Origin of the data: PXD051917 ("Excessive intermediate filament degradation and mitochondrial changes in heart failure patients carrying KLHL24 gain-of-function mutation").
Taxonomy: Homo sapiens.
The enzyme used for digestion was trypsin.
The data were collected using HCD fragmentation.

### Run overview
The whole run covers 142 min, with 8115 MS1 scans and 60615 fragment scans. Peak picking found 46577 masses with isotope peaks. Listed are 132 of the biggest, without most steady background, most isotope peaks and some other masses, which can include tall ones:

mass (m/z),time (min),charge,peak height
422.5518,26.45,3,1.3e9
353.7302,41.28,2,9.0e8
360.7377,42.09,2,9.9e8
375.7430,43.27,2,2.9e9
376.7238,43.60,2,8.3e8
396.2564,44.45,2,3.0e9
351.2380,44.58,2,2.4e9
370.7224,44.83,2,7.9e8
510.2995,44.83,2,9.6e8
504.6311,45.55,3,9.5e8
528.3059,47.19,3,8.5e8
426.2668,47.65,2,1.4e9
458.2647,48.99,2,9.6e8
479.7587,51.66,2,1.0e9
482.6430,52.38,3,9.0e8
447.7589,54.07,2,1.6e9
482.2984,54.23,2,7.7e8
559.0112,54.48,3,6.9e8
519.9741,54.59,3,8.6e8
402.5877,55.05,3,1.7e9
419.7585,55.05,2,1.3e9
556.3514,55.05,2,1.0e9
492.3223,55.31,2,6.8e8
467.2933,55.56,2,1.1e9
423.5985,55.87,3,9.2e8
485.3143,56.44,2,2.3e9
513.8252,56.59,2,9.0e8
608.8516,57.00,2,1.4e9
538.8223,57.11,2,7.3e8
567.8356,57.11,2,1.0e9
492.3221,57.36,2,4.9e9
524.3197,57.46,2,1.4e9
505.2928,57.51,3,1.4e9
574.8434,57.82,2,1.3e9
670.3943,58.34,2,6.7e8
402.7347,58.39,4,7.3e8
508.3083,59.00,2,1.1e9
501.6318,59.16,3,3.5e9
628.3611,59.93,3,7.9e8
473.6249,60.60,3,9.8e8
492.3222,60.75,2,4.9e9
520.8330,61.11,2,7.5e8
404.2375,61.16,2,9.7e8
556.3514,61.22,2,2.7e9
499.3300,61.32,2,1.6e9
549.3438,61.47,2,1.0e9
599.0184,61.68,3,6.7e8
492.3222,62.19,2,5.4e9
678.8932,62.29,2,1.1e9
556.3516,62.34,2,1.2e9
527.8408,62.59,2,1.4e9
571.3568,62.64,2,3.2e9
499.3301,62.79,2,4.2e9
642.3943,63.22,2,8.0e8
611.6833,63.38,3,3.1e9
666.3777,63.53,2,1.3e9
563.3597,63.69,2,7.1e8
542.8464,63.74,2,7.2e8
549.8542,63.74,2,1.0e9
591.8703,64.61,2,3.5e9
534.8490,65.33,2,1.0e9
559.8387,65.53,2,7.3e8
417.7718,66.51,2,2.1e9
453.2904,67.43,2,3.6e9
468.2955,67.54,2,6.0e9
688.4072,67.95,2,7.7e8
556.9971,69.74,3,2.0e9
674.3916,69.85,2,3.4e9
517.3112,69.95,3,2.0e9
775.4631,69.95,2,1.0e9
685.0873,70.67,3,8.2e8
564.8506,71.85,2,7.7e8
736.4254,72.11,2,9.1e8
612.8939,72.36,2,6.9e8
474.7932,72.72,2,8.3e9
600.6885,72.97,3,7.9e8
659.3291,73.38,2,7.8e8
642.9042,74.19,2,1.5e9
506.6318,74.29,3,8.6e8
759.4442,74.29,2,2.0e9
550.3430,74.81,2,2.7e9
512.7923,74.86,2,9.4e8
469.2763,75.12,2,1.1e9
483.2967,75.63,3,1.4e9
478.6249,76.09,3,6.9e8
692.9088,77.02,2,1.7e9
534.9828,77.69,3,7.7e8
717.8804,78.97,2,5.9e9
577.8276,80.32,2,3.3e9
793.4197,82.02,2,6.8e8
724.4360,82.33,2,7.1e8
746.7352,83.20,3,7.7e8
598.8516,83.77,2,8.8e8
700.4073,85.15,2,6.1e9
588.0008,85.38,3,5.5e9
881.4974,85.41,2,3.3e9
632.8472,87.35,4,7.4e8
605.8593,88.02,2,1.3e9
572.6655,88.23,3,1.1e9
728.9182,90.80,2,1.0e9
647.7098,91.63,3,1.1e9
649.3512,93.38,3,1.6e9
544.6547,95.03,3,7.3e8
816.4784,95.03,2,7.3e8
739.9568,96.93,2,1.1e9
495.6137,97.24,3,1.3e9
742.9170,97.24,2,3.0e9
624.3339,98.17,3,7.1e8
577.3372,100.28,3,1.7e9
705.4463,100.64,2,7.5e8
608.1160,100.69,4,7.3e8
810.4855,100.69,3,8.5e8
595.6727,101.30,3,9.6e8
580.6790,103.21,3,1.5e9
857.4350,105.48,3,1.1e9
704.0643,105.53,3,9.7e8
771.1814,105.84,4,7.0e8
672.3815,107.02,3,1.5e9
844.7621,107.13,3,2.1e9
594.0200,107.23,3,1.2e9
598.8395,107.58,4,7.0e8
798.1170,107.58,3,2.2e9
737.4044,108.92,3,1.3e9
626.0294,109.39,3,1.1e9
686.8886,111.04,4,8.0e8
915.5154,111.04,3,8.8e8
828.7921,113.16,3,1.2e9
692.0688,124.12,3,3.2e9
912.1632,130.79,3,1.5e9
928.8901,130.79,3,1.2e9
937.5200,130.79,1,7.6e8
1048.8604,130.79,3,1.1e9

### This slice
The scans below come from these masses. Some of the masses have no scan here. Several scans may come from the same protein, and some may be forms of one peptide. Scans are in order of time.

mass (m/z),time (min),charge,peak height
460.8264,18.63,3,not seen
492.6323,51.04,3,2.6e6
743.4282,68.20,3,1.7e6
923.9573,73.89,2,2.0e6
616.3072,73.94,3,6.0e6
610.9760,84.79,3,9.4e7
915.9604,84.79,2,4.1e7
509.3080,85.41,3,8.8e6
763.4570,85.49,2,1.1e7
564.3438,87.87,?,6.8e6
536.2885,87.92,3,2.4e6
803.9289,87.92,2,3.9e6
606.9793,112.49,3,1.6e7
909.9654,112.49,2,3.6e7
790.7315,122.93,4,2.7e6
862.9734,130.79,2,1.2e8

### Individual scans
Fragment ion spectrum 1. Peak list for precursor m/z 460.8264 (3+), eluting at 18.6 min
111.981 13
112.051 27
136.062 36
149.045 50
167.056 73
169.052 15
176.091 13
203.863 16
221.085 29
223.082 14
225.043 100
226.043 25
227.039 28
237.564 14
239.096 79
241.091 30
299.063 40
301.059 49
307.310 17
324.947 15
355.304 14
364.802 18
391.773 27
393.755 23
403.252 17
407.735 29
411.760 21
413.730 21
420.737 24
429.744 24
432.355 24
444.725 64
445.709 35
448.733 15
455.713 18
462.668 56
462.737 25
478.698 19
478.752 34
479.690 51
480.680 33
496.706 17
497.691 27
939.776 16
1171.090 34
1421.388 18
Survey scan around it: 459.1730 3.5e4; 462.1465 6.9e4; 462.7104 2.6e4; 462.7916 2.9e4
Possible identities: no peptide assigned

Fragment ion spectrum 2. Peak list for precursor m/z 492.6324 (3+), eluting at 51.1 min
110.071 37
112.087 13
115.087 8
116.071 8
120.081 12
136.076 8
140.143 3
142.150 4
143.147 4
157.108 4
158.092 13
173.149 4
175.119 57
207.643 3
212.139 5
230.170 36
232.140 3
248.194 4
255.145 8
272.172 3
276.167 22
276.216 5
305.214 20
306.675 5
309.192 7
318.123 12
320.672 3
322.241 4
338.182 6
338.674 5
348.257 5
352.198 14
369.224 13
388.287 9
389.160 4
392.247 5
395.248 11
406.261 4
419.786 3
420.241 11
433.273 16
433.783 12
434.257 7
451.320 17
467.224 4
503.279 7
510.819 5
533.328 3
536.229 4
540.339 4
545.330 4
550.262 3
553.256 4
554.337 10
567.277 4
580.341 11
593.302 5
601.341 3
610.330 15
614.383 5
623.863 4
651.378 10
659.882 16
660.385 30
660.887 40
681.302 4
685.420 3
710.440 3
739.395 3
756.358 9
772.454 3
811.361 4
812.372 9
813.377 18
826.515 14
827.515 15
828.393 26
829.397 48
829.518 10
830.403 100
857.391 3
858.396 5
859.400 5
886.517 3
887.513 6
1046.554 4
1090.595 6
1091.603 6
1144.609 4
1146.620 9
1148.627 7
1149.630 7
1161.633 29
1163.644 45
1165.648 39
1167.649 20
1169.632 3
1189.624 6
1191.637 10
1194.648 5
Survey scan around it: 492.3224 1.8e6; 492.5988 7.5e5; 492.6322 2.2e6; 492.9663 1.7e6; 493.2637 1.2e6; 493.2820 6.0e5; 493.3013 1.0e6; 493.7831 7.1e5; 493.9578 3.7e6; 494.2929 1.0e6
Possible identities: not identified

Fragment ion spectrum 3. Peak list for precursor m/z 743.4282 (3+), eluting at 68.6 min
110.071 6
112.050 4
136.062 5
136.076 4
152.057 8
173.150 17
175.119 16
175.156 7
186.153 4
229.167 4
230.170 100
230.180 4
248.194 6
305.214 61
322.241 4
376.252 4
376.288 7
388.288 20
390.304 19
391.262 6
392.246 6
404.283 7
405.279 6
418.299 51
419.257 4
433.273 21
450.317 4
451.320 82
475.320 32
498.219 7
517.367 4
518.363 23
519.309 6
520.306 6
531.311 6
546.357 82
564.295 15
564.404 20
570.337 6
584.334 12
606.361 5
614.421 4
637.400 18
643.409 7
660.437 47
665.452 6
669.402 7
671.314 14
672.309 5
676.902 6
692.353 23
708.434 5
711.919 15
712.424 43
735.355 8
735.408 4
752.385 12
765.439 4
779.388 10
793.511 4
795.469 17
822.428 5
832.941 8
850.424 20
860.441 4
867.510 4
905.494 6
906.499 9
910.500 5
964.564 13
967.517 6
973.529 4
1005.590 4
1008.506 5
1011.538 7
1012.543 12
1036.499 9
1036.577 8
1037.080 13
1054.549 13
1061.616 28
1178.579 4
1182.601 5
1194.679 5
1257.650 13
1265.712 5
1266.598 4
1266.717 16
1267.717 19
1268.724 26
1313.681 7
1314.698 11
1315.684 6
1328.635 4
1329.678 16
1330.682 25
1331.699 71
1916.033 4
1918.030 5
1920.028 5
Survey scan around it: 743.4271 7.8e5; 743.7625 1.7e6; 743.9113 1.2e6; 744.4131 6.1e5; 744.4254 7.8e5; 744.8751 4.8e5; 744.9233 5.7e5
Possible identities:
  [+304.2071]-SGN[+0.9840]GNK[+304.2071]PPSTDLK[+304.2071] (0.95)
Protein: Ras-related protein Rab-13 (RAB13, P51153)
Peak identities:
* 451.320 = y1
* 564.404 = y2
* 867.510 = y5
* 964.564 = y6
* 1061.616 = y7
* 531.311 = y7++
* 392.246 = b1
* 564.295 = b3
* 735.355 = b5
* 584.334 = b6++
* 832.941 = b11++
* 910.500 = y12-NH3++
* 305.214 = tag ion

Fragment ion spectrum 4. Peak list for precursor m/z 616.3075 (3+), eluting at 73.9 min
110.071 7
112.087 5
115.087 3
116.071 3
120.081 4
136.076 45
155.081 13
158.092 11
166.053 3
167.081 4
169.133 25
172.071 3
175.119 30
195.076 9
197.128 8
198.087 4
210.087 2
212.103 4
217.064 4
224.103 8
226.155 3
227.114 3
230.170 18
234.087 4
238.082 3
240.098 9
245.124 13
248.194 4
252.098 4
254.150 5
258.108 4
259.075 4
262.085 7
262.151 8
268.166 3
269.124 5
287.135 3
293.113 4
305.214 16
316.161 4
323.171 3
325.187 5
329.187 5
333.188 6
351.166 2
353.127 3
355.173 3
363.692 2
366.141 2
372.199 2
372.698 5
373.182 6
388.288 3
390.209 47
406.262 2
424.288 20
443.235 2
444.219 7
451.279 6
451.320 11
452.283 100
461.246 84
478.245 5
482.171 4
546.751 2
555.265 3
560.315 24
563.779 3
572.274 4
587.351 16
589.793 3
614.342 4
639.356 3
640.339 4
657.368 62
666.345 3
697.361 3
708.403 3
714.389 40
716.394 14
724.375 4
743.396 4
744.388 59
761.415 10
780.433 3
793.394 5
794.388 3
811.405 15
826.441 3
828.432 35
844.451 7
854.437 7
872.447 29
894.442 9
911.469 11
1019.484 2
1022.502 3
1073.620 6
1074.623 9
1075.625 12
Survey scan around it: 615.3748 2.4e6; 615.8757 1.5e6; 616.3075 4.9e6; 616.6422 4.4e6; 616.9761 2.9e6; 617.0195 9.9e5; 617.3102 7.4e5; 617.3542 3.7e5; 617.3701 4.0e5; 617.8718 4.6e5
Possible identities:
  [+304.2071]-FYEQM[+15.9949]NGPVAGASR (0.99)
Protein: Elongation factor 1-delta (EEF1D, P29692)
Peak identities:
* 175.119 = y1
* 262.151 = y2
* 333.188 = y3
* 390.209 = y4
* 461.246 = y5
* 560.315 = y6
* 657.368 = y7
* 329.187 = y7++
* 714.389 = y8
* 828.432 = y9
* 452.283 = b1
* 744.388 = b3
* 872.447 = b4
* 1019.484 = b5
* 158.092 = y1-NH3
* 245.124 = y2-NH3
* 316.161 = y3-NH3
* 372.199 = y4-H2O
* 373.182 = y4-NH3
* 443.235 = y5-H2O
* 444.219 = y5-NH3
* 639.356 = y7-H2O
* 640.339 = y7-NH3
* 697.361 = y8-NH3
* 811.405 = y9-NH3
* 911.469 = y10-CH4SO
* 854.437 = b4-H2O
* 424.288 = a1
* 587.351 = a2
* 716.394 = a3
* 844.451 = a4
* 155.081 = GP internal
* 169.133 = PV-CO internal
* 172.071 = NG internal
* 197.128 = PV internal
* 240.098 = EQ-H2O internal
* 254.150 = GPV internal
* 258.108 = EQ internal
* 262.085 = M[+15.9949]N internal
* 268.166 = PVA internal
* 269.124 = NGP internal
* 287.135 = AGAS internal
* 293.113 = YE internal
* 325.187 = GPVA internal
* 112.087 = Imm-R-NH3
* 120.081 = Imm-F
* 136.076 = Imm-Y
* 305.214 = tag ion

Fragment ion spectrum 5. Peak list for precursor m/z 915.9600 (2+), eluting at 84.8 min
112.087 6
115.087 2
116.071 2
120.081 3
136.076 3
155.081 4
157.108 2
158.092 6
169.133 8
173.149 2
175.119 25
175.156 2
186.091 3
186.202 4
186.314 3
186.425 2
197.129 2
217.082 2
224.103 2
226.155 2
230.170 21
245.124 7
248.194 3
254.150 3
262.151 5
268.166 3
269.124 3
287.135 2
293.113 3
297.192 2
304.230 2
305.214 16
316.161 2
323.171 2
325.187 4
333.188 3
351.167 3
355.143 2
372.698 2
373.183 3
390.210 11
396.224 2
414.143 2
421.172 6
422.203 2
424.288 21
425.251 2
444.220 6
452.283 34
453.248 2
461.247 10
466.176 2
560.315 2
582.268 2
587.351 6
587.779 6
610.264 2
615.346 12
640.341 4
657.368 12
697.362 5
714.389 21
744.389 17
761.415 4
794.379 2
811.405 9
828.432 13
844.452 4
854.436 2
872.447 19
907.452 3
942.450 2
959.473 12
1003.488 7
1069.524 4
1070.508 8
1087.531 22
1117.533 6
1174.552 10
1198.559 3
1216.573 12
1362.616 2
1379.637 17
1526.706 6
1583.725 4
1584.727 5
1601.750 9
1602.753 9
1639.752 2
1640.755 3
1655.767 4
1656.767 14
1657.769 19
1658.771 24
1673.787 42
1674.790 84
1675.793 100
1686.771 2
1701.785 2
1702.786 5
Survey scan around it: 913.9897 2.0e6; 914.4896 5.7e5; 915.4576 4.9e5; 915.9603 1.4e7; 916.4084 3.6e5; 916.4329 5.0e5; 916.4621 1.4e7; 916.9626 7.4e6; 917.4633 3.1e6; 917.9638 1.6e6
Against scan 4, the neutral mass is about 16.00 Da lighter. The peaks in common include scan 4's y2, y3, y4, y5, y6, y7, y8 and y9. Shifted by that mass: that scan's b5 to 1003.488.
Possible identities:
  [+304.2071]-FYEQMNGPVAGASR (0.99)
Protein: Elongation factor 1-delta (EEF1D, P29692)
Peak identities:
* 175.119 = y1
* 262.151 = y2
* 333.188 = y3
* 390.210 = y4
* 461.247 = y5
* 560.315 = y6
* 657.368 = y7
* 714.389 = y8
* 828.432 = y9
* 959.473 = y10
* 1087.531 = y11
* 1216.573 = y12
* 1379.637 = y13
* 452.283 = b1
* 615.346 = b2
* 744.389 = b3
* 872.447 = b4
* 1003.488 = b5
* 1117.533 = b6
* 1174.552 = b7
* 157.108 = y1-H2O
* 158.092 = y1-NH3
* 245.124 = y2-NH3
* 316.161 = y3-NH3
* 373.183 = y4-NH3
* 444.220 = y5-NH3
* 640.341 = y7-NH3
* 697.362 = y8-NH3
* 811.405 = y9-NH3
* 942.450 = y10-NH3
* 1069.524 = y11-H2O
* 1070.508 = y11-NH3
* 1198.559 = y12-H2O
* 1362.616 = y13-NH3
* 854.436 = b4-H2O
* 424.288 = a1
* 587.351 = a2
* 844.452 = a4
* 907.452 = prec-NH3++
* 155.081 = GP internal
* 169.133 = PV-CO internal
* 197.129 = PV internal
* 254.150 = GPV internal
* 268.166 = PVA internal
* 269.124 = NGP internal
* 287.135 = AGAS internal
* 293.113 = YE internal
* 325.187 = GPVA internal
* 396.224 = PVAGA internal
* 421.172 = YEQ internal
* 112.087 = Imm-R-NH3
* 120.081 = Imm-F
* 136.076 = Imm-Y
* 305.214 = tag ion

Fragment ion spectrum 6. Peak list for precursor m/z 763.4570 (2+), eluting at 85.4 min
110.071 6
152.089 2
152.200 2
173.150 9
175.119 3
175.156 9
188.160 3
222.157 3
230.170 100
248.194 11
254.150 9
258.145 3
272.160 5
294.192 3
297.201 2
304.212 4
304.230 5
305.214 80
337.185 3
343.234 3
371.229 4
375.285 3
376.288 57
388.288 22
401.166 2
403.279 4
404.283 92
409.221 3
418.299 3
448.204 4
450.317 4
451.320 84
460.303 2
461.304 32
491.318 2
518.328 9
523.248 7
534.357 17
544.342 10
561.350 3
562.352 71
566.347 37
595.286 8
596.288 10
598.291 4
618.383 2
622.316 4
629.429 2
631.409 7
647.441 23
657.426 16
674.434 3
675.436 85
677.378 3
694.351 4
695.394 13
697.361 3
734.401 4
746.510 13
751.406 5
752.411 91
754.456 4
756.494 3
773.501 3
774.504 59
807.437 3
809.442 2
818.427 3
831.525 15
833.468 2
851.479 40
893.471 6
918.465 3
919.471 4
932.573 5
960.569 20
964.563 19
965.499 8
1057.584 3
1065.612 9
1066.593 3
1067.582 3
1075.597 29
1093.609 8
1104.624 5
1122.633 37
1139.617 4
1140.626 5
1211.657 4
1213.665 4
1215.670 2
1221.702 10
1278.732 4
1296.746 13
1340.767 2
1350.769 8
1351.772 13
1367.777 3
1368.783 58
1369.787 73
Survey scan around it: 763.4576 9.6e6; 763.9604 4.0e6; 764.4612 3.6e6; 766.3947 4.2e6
Possible identities:
  [+304.2071]-VGTLVGEDK[+304.2071] (0.99)
Protein: NADH dehydrogenase [ubiquinone] 1 alpha subcomplex subunit 12 (NDUFA12, Q9UI09)
Peak identities:
* 451.320 = y1
* 566.347 = y2
* 695.394 = y3
* 752.411 = y4
* 851.479 = y5
* 964.563 = y6
* 1065.612 = y7
* 1122.633 = y8
* 404.283 = b1
* 461.304 = b2
* 562.352 = b3
* 675.436 = b4
* 774.504 = b5
* 831.525 = b6
* 960.569 = b7
* 1075.597 = b8
* 677.378 = y3-H2O
* 734.401 = y4-H2O
* 833.468 = y5-H2O
* 1104.624 = y8-H2O
* 544.342 = b3-H2O
* 657.426 = b4-H2O
* 756.494 = b5-H2O
* 1057.584 = b8-H2O
* 376.288 = a1
* 534.357 = a3
* 647.441 = a4
* 746.510 = a5
* 932.573 = a7
* 754.456 = prec-H2O++
* 254.150 = GTL-H2O internal
* 272.160 = GTL internal
* 371.229 = GTLV internal
* 401.166 = VGED internal
* 305.214 = tag ion

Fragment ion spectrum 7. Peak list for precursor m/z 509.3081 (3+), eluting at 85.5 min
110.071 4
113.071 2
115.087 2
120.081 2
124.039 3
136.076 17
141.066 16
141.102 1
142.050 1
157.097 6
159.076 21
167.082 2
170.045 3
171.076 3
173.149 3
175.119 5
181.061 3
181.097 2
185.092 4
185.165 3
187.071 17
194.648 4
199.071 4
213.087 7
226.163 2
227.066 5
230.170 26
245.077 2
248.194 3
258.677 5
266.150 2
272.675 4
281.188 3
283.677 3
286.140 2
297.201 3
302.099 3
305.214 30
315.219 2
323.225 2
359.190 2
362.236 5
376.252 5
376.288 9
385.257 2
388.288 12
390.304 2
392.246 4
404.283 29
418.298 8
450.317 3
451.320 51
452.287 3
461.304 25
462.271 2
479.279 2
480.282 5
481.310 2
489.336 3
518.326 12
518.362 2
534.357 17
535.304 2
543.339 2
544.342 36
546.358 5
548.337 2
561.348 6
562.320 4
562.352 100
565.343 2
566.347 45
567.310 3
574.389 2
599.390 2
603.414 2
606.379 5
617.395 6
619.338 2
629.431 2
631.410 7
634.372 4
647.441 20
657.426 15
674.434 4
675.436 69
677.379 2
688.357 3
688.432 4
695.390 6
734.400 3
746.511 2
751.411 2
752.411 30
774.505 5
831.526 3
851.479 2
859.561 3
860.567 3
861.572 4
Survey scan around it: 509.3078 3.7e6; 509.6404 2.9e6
Same neutral mass as scan 6, at another charge and at about the same time. The peaks in common include that scan's b4, b5, b6, y1, y2, y3, y4 and y5.
Possible identities:
  [+304.2071]-VGTLVGEDK[+304.2071] (0.99)
Protein: NADH dehydrogenase [ubiquinone] 1 alpha subcomplex subunit 12 (NDUFA12, Q9UI09)
Peak identities:
* 451.320 = y1
* 226.163 = y1++
* 566.347 = y2
* 283.677 = y2++
* 695.390 = y3
* 752.411 = y4
* 851.479 = y5
* 404.283 = b1
* 461.304 = b2
* 562.352 = b3
* 675.436 = b4
* 774.505 = b5
* 831.526 = b6
* 548.337 = y2-H2O
* 677.379 = y3-H2O
* 734.400 = y4-H2O
* 544.342 = b3-H2O
* 657.426 = b4-H2O
* 376.288 = a1
* 534.357 = a3
* 647.441 = a4
* 746.511 = a5
* 141.066 = GT-H2O internal
* 157.097 = VG internal
* 159.076 = GT internal
* 187.071 = GE internal
* 227.066 = ED-H2O internal
* 245.077 = ED internal
* 286.140 = VGE internal
* 302.099 = GED internal
* 305.214 = tag ion

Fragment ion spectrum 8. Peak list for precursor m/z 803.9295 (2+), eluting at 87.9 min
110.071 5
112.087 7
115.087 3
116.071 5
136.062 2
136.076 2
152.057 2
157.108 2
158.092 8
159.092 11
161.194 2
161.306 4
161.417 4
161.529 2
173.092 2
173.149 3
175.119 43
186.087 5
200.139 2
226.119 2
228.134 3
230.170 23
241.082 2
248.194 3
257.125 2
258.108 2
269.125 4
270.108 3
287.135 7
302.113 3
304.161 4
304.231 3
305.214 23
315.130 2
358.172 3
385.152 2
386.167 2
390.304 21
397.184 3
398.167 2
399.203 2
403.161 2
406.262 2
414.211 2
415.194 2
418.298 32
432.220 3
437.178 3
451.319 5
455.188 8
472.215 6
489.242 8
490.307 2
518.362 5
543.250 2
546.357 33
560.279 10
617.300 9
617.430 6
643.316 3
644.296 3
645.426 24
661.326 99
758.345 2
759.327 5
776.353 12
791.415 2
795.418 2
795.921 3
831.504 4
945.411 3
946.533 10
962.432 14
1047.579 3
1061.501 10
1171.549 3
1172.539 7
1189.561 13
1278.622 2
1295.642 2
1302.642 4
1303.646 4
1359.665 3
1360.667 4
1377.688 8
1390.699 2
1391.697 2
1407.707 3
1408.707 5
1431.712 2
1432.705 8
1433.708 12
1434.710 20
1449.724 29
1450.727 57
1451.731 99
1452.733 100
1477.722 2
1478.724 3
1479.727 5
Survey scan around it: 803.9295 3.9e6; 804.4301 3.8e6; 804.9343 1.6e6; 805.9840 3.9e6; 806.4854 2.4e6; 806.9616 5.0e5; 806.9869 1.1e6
Possible identities:
  [+304.2071]-LQVWDTAGQER (0.99)
Protein: Ras-related protein Rab-13 (RAB13, P51153)
Peak identities:
* 175.119 = y1
* 304.161 = y2
* 432.220 = y3
* 489.242 = y4
* 560.279 = y5
* 661.326 = y6
* 776.353 = y7
* 962.432 = y8
* 1061.501 = y9
* 1189.561 = y10
* 418.298 = b1
* 546.357 = b2
* 645.426 = b3
* 831.504 = b4
* 946.533 = b5
* 1047.579 = b6
* 157.108 = y1-H2O
* 158.092 = y1-NH3
* 287.135 = y2-NH3
* 414.211 = y3-H2O
* 415.194 = y3-NH3
* 472.215 = y4-NH3
* 543.250 = y5-NH3
* 643.316 = y6-H2O
* 644.296 = y6-NH3
* 758.345 = y7-H2O
* 759.327 = y7-NH3
* 945.411 = y8-NH3
* 1171.549 = y10-H2O
* 1172.539 = y10-NH3
* 390.304 = a1
* 518.362 = a2
* 617.430 = a3
* 795.418 = prec-NH3++
* 173.092 = TA internal
* 186.087 = GQ internal
* 200.139 = QV-CO internal
* 228.134 = QV internal
* 257.125 = AGQ internal
* 258.108 = QE internal
* 302.113 = WD internal
* 315.130 = GQE internal
* 358.172 = TAGQ internal
* 385.152 = WDT-H2O internal
* 386.167 = AGQE internal
* 403.161 = WDT internal
* 112.087 = Imm-R-NH3
* 159.092 = Imm-W
* 305.214 = tag ion
* 795.921 = prec-NH3++ M+1

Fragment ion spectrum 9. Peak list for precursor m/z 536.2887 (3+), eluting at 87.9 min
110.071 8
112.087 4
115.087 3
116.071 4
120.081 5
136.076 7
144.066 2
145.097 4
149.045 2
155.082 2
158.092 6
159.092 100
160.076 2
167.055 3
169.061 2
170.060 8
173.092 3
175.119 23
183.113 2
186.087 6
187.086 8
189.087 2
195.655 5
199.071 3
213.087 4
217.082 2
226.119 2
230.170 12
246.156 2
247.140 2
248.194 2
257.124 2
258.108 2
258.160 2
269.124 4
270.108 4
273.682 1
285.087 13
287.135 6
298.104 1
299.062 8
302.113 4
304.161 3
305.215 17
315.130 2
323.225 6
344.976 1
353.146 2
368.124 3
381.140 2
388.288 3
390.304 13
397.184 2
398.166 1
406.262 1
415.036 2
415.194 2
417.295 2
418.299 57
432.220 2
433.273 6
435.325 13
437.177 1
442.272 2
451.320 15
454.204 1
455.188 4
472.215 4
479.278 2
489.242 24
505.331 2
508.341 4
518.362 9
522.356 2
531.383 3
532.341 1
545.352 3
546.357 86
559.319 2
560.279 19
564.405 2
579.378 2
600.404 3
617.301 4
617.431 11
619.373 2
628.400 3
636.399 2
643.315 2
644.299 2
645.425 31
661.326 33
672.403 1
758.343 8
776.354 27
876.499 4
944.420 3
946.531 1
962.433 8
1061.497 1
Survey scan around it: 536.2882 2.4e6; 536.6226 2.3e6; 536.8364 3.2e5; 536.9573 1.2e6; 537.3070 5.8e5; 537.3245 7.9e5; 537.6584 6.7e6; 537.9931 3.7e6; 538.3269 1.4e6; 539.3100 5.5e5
The same neutral mass as scan 8, in a different charge state and at about the same time. The peaks in common include that scan's y2, y3, y4, y5, y6, y7, y8 and y9.
Possible identities:
  [+304.2071]-LQVWDTAGQER (0.99)
Protein: Ras-related protein Rab-13 (RAB13, P51153)
Peak identities:
* 175.119 = y1
* 304.161 = y2
* 432.220 = y3
* 489.242 = y4
* 560.279 = y5
* 661.326 = y6
* 776.354 = y7
* 962.433 = y8
* 1061.497 = y9
* 418.299 = b1
* 546.357 = b2
* 645.425 = b3
* 946.531 = b5
* 158.092 = y1-NH3
* 287.135 = y2-NH3
* 415.194 = y3-NH3
* 472.215 = y4-NH3
* 643.315 = y6-H2O
* 644.299 = y6-NH3
* 758.343 = y7-H2O
* 944.420 = y8-H2O
* 628.400 = b3-NH3
* 390.304 = a1
* 518.362 = a2
* 617.431 = a3
* 145.097 = TA-CO internal
* 155.082 = TA-H2O internal
* 173.092 = TA internal
* 186.087 = GQ internal
* 189.087 = DT-CO internal
* 199.071 = DT-H2O internal
* 217.082 = DT internal
* 257.124 = AGQ internal
* 258.108 = QE internal
* 302.113 = WD internal
* 315.130 = GQE internal
* 112.087 = Imm-R-NH3
* 159.092 = Imm-W
* 305.215 = tag ion

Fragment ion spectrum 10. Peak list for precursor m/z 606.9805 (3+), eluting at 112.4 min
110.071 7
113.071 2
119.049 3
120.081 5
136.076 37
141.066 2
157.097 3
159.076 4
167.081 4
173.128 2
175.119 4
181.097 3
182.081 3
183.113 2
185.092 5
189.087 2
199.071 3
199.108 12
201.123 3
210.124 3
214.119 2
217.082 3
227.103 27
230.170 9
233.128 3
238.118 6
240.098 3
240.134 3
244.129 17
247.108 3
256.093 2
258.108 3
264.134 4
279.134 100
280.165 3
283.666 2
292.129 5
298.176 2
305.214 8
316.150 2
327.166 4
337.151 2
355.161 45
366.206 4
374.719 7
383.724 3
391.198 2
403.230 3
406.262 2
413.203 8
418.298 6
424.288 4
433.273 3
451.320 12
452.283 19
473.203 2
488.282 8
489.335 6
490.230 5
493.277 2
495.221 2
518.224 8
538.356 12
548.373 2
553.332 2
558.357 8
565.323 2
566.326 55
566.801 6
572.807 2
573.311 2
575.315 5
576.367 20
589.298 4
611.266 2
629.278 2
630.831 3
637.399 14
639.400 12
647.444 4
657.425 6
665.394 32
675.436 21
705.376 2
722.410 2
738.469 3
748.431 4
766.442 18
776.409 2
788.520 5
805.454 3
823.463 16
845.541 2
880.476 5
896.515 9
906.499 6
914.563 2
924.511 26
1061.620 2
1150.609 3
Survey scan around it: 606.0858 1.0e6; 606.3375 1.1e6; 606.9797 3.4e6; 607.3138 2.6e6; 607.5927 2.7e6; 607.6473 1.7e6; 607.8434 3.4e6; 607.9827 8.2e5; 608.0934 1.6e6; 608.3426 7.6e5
Possible identities:
  [+304.2071]-FNVTGTPEQYVPY (0.99)
Protein: NADH dehydrogenase [ubiquinone] 1 alpha subcomplex subunit 12 (NDUFA12, Q9UI09)
Peak identities:
* 182.081 = y1
* 279.134 = y2
* 452.283 = b1
* 566.326 = b2
* 665.394 = b3
* 766.442 = b4
* 823.463 = b5
* 924.511 = b6
* 1150.609 = b8
* 748.431 = b4-H2O
* 805.454 = b5-H2O
* 906.499 = b6-H2O
* 424.288 = a1
* 637.399 = a3
* 896.515 = a6
* 141.066 = TG-H2O internal
* 159.076 = TG internal
* 173.128 = VT-CO internal
* 181.097 = TP-H2O internal
* 183.113 = VT-H2O internal
* 199.108 = TP internal
* 201.123 = VT internal
* 214.119 = NV internal
* 227.103 = PE internal
* 240.098 = EQ-H2O internal
* 258.108 = EQ internal
* 264.134 = QY-CO internal
* 292.129 = QY internal
* 337.151 = PEQ-H2O internal
* 355.161 = PEQ internal
* 391.198 = QYV internal
* 518.224 = PEQY internal
* 120.081 = Imm-F
* 136.076 = Imm-Y
* 305.214 = tag ion

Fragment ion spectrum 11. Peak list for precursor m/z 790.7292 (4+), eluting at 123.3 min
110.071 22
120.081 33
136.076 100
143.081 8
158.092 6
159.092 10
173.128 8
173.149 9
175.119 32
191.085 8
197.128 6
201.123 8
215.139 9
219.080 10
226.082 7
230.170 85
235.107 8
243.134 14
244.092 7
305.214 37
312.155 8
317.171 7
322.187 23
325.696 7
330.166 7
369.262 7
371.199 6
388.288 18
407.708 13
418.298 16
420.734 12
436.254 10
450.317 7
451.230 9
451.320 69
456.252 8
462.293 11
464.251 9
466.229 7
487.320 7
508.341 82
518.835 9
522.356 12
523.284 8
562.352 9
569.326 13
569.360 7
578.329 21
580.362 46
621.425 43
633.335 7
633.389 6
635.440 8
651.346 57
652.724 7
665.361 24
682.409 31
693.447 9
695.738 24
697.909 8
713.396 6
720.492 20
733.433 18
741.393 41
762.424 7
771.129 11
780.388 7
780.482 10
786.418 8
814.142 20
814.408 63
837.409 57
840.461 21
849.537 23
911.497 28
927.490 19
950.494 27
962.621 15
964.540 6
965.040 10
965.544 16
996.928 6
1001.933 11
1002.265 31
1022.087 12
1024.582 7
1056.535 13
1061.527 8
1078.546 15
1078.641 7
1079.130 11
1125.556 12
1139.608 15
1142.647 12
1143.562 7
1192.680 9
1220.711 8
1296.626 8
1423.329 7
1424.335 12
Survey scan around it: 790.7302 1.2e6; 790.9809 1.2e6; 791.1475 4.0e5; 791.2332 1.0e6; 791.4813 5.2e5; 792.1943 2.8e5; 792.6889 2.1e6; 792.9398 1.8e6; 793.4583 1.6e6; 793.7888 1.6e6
Possible identities:
  [+304.2071]-K[+304.2071]GELTQEEK[+304.2071]ELLEVIGK[+304.2071] (0.99)
Protein: Ankyrin repeat and MYND domain-containing protein 2 (ANKMY2, Q8IV38)
Peak identities:
* 451.320 = y1
* 508.341 = y2
* 621.425 = y3
* 720.492 = y4
* 849.537 = y5
* 962.621 = y6
* 369.262 = b1++
* 462.293 = b3++
* 518.835 = b4++
* 569.360 = b5++
* 633.389 = b6++
* 697.909 = b7++
* 762.424 = b8++
* 652.724 = b9+++
* 695.738 = b10+++
* 733.433 = b11+++
* 771.129 = b12+++
* 1220.711 = b13++
* 814.142 = b13+++
* 305.214 = tag ion

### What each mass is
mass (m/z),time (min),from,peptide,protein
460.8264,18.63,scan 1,unlabelled,-
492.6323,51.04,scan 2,unlabelled,-
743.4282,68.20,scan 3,[+304.2071]-SGN[+0.9840]GNK[+304.2071]PPSTDLK[+304.2071],RAB13
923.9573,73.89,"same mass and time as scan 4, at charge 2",[+304.2071]-FYEQM[+15.9949]NGPVAGASR,EEF1D
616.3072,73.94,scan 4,[+304.2071]-FYEQM[+15.9949]NGPVAGASR,EEF1D
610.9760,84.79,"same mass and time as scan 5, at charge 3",[+304.2071]-FYEQMNGPVAGASR,EEF1D
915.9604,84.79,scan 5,[+304.2071]-FYEQMNGPVAGASR,EEF1D
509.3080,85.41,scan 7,[+304.2071]-VGTLVGEDK[+304.2071],NDUFA12
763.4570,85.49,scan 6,[+304.2071]-VGTLVGEDK[+304.2071],NDUFA12
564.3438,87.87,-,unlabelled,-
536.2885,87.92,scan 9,[+304.2071]-LQVWDTAGQER,RAB13
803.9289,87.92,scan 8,[+304.2071]-LQVWDTAGQER,RAB13
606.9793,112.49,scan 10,[+304.2071]-FNVTGTPEQYVPY,NDUFA12
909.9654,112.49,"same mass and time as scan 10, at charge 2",[+304.2071]-FNVTGTPEQYVPY,NDUFA12
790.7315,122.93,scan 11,[+304.2071]-K[+304.2071]GELTQEEK[+304.2071]ELLEVIGK[+304.2071],ANKMY2
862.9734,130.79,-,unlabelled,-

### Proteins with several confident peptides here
- Scans 3, 8 and 9: 2 peptides of Ras-related protein Rab-13 (RAB13, P51153). These scans cover residues 59-69 and 178-190 of its 203 residues.
- Scans 6, 7 and 10: 2 peptides of NADH dehydrogenase [ubiquinone] 1 alpha subcomplex subunit 12 (NDUFA12, Q9UI09). These scans cover residues 35-43 and 115-127 of its 145 residues.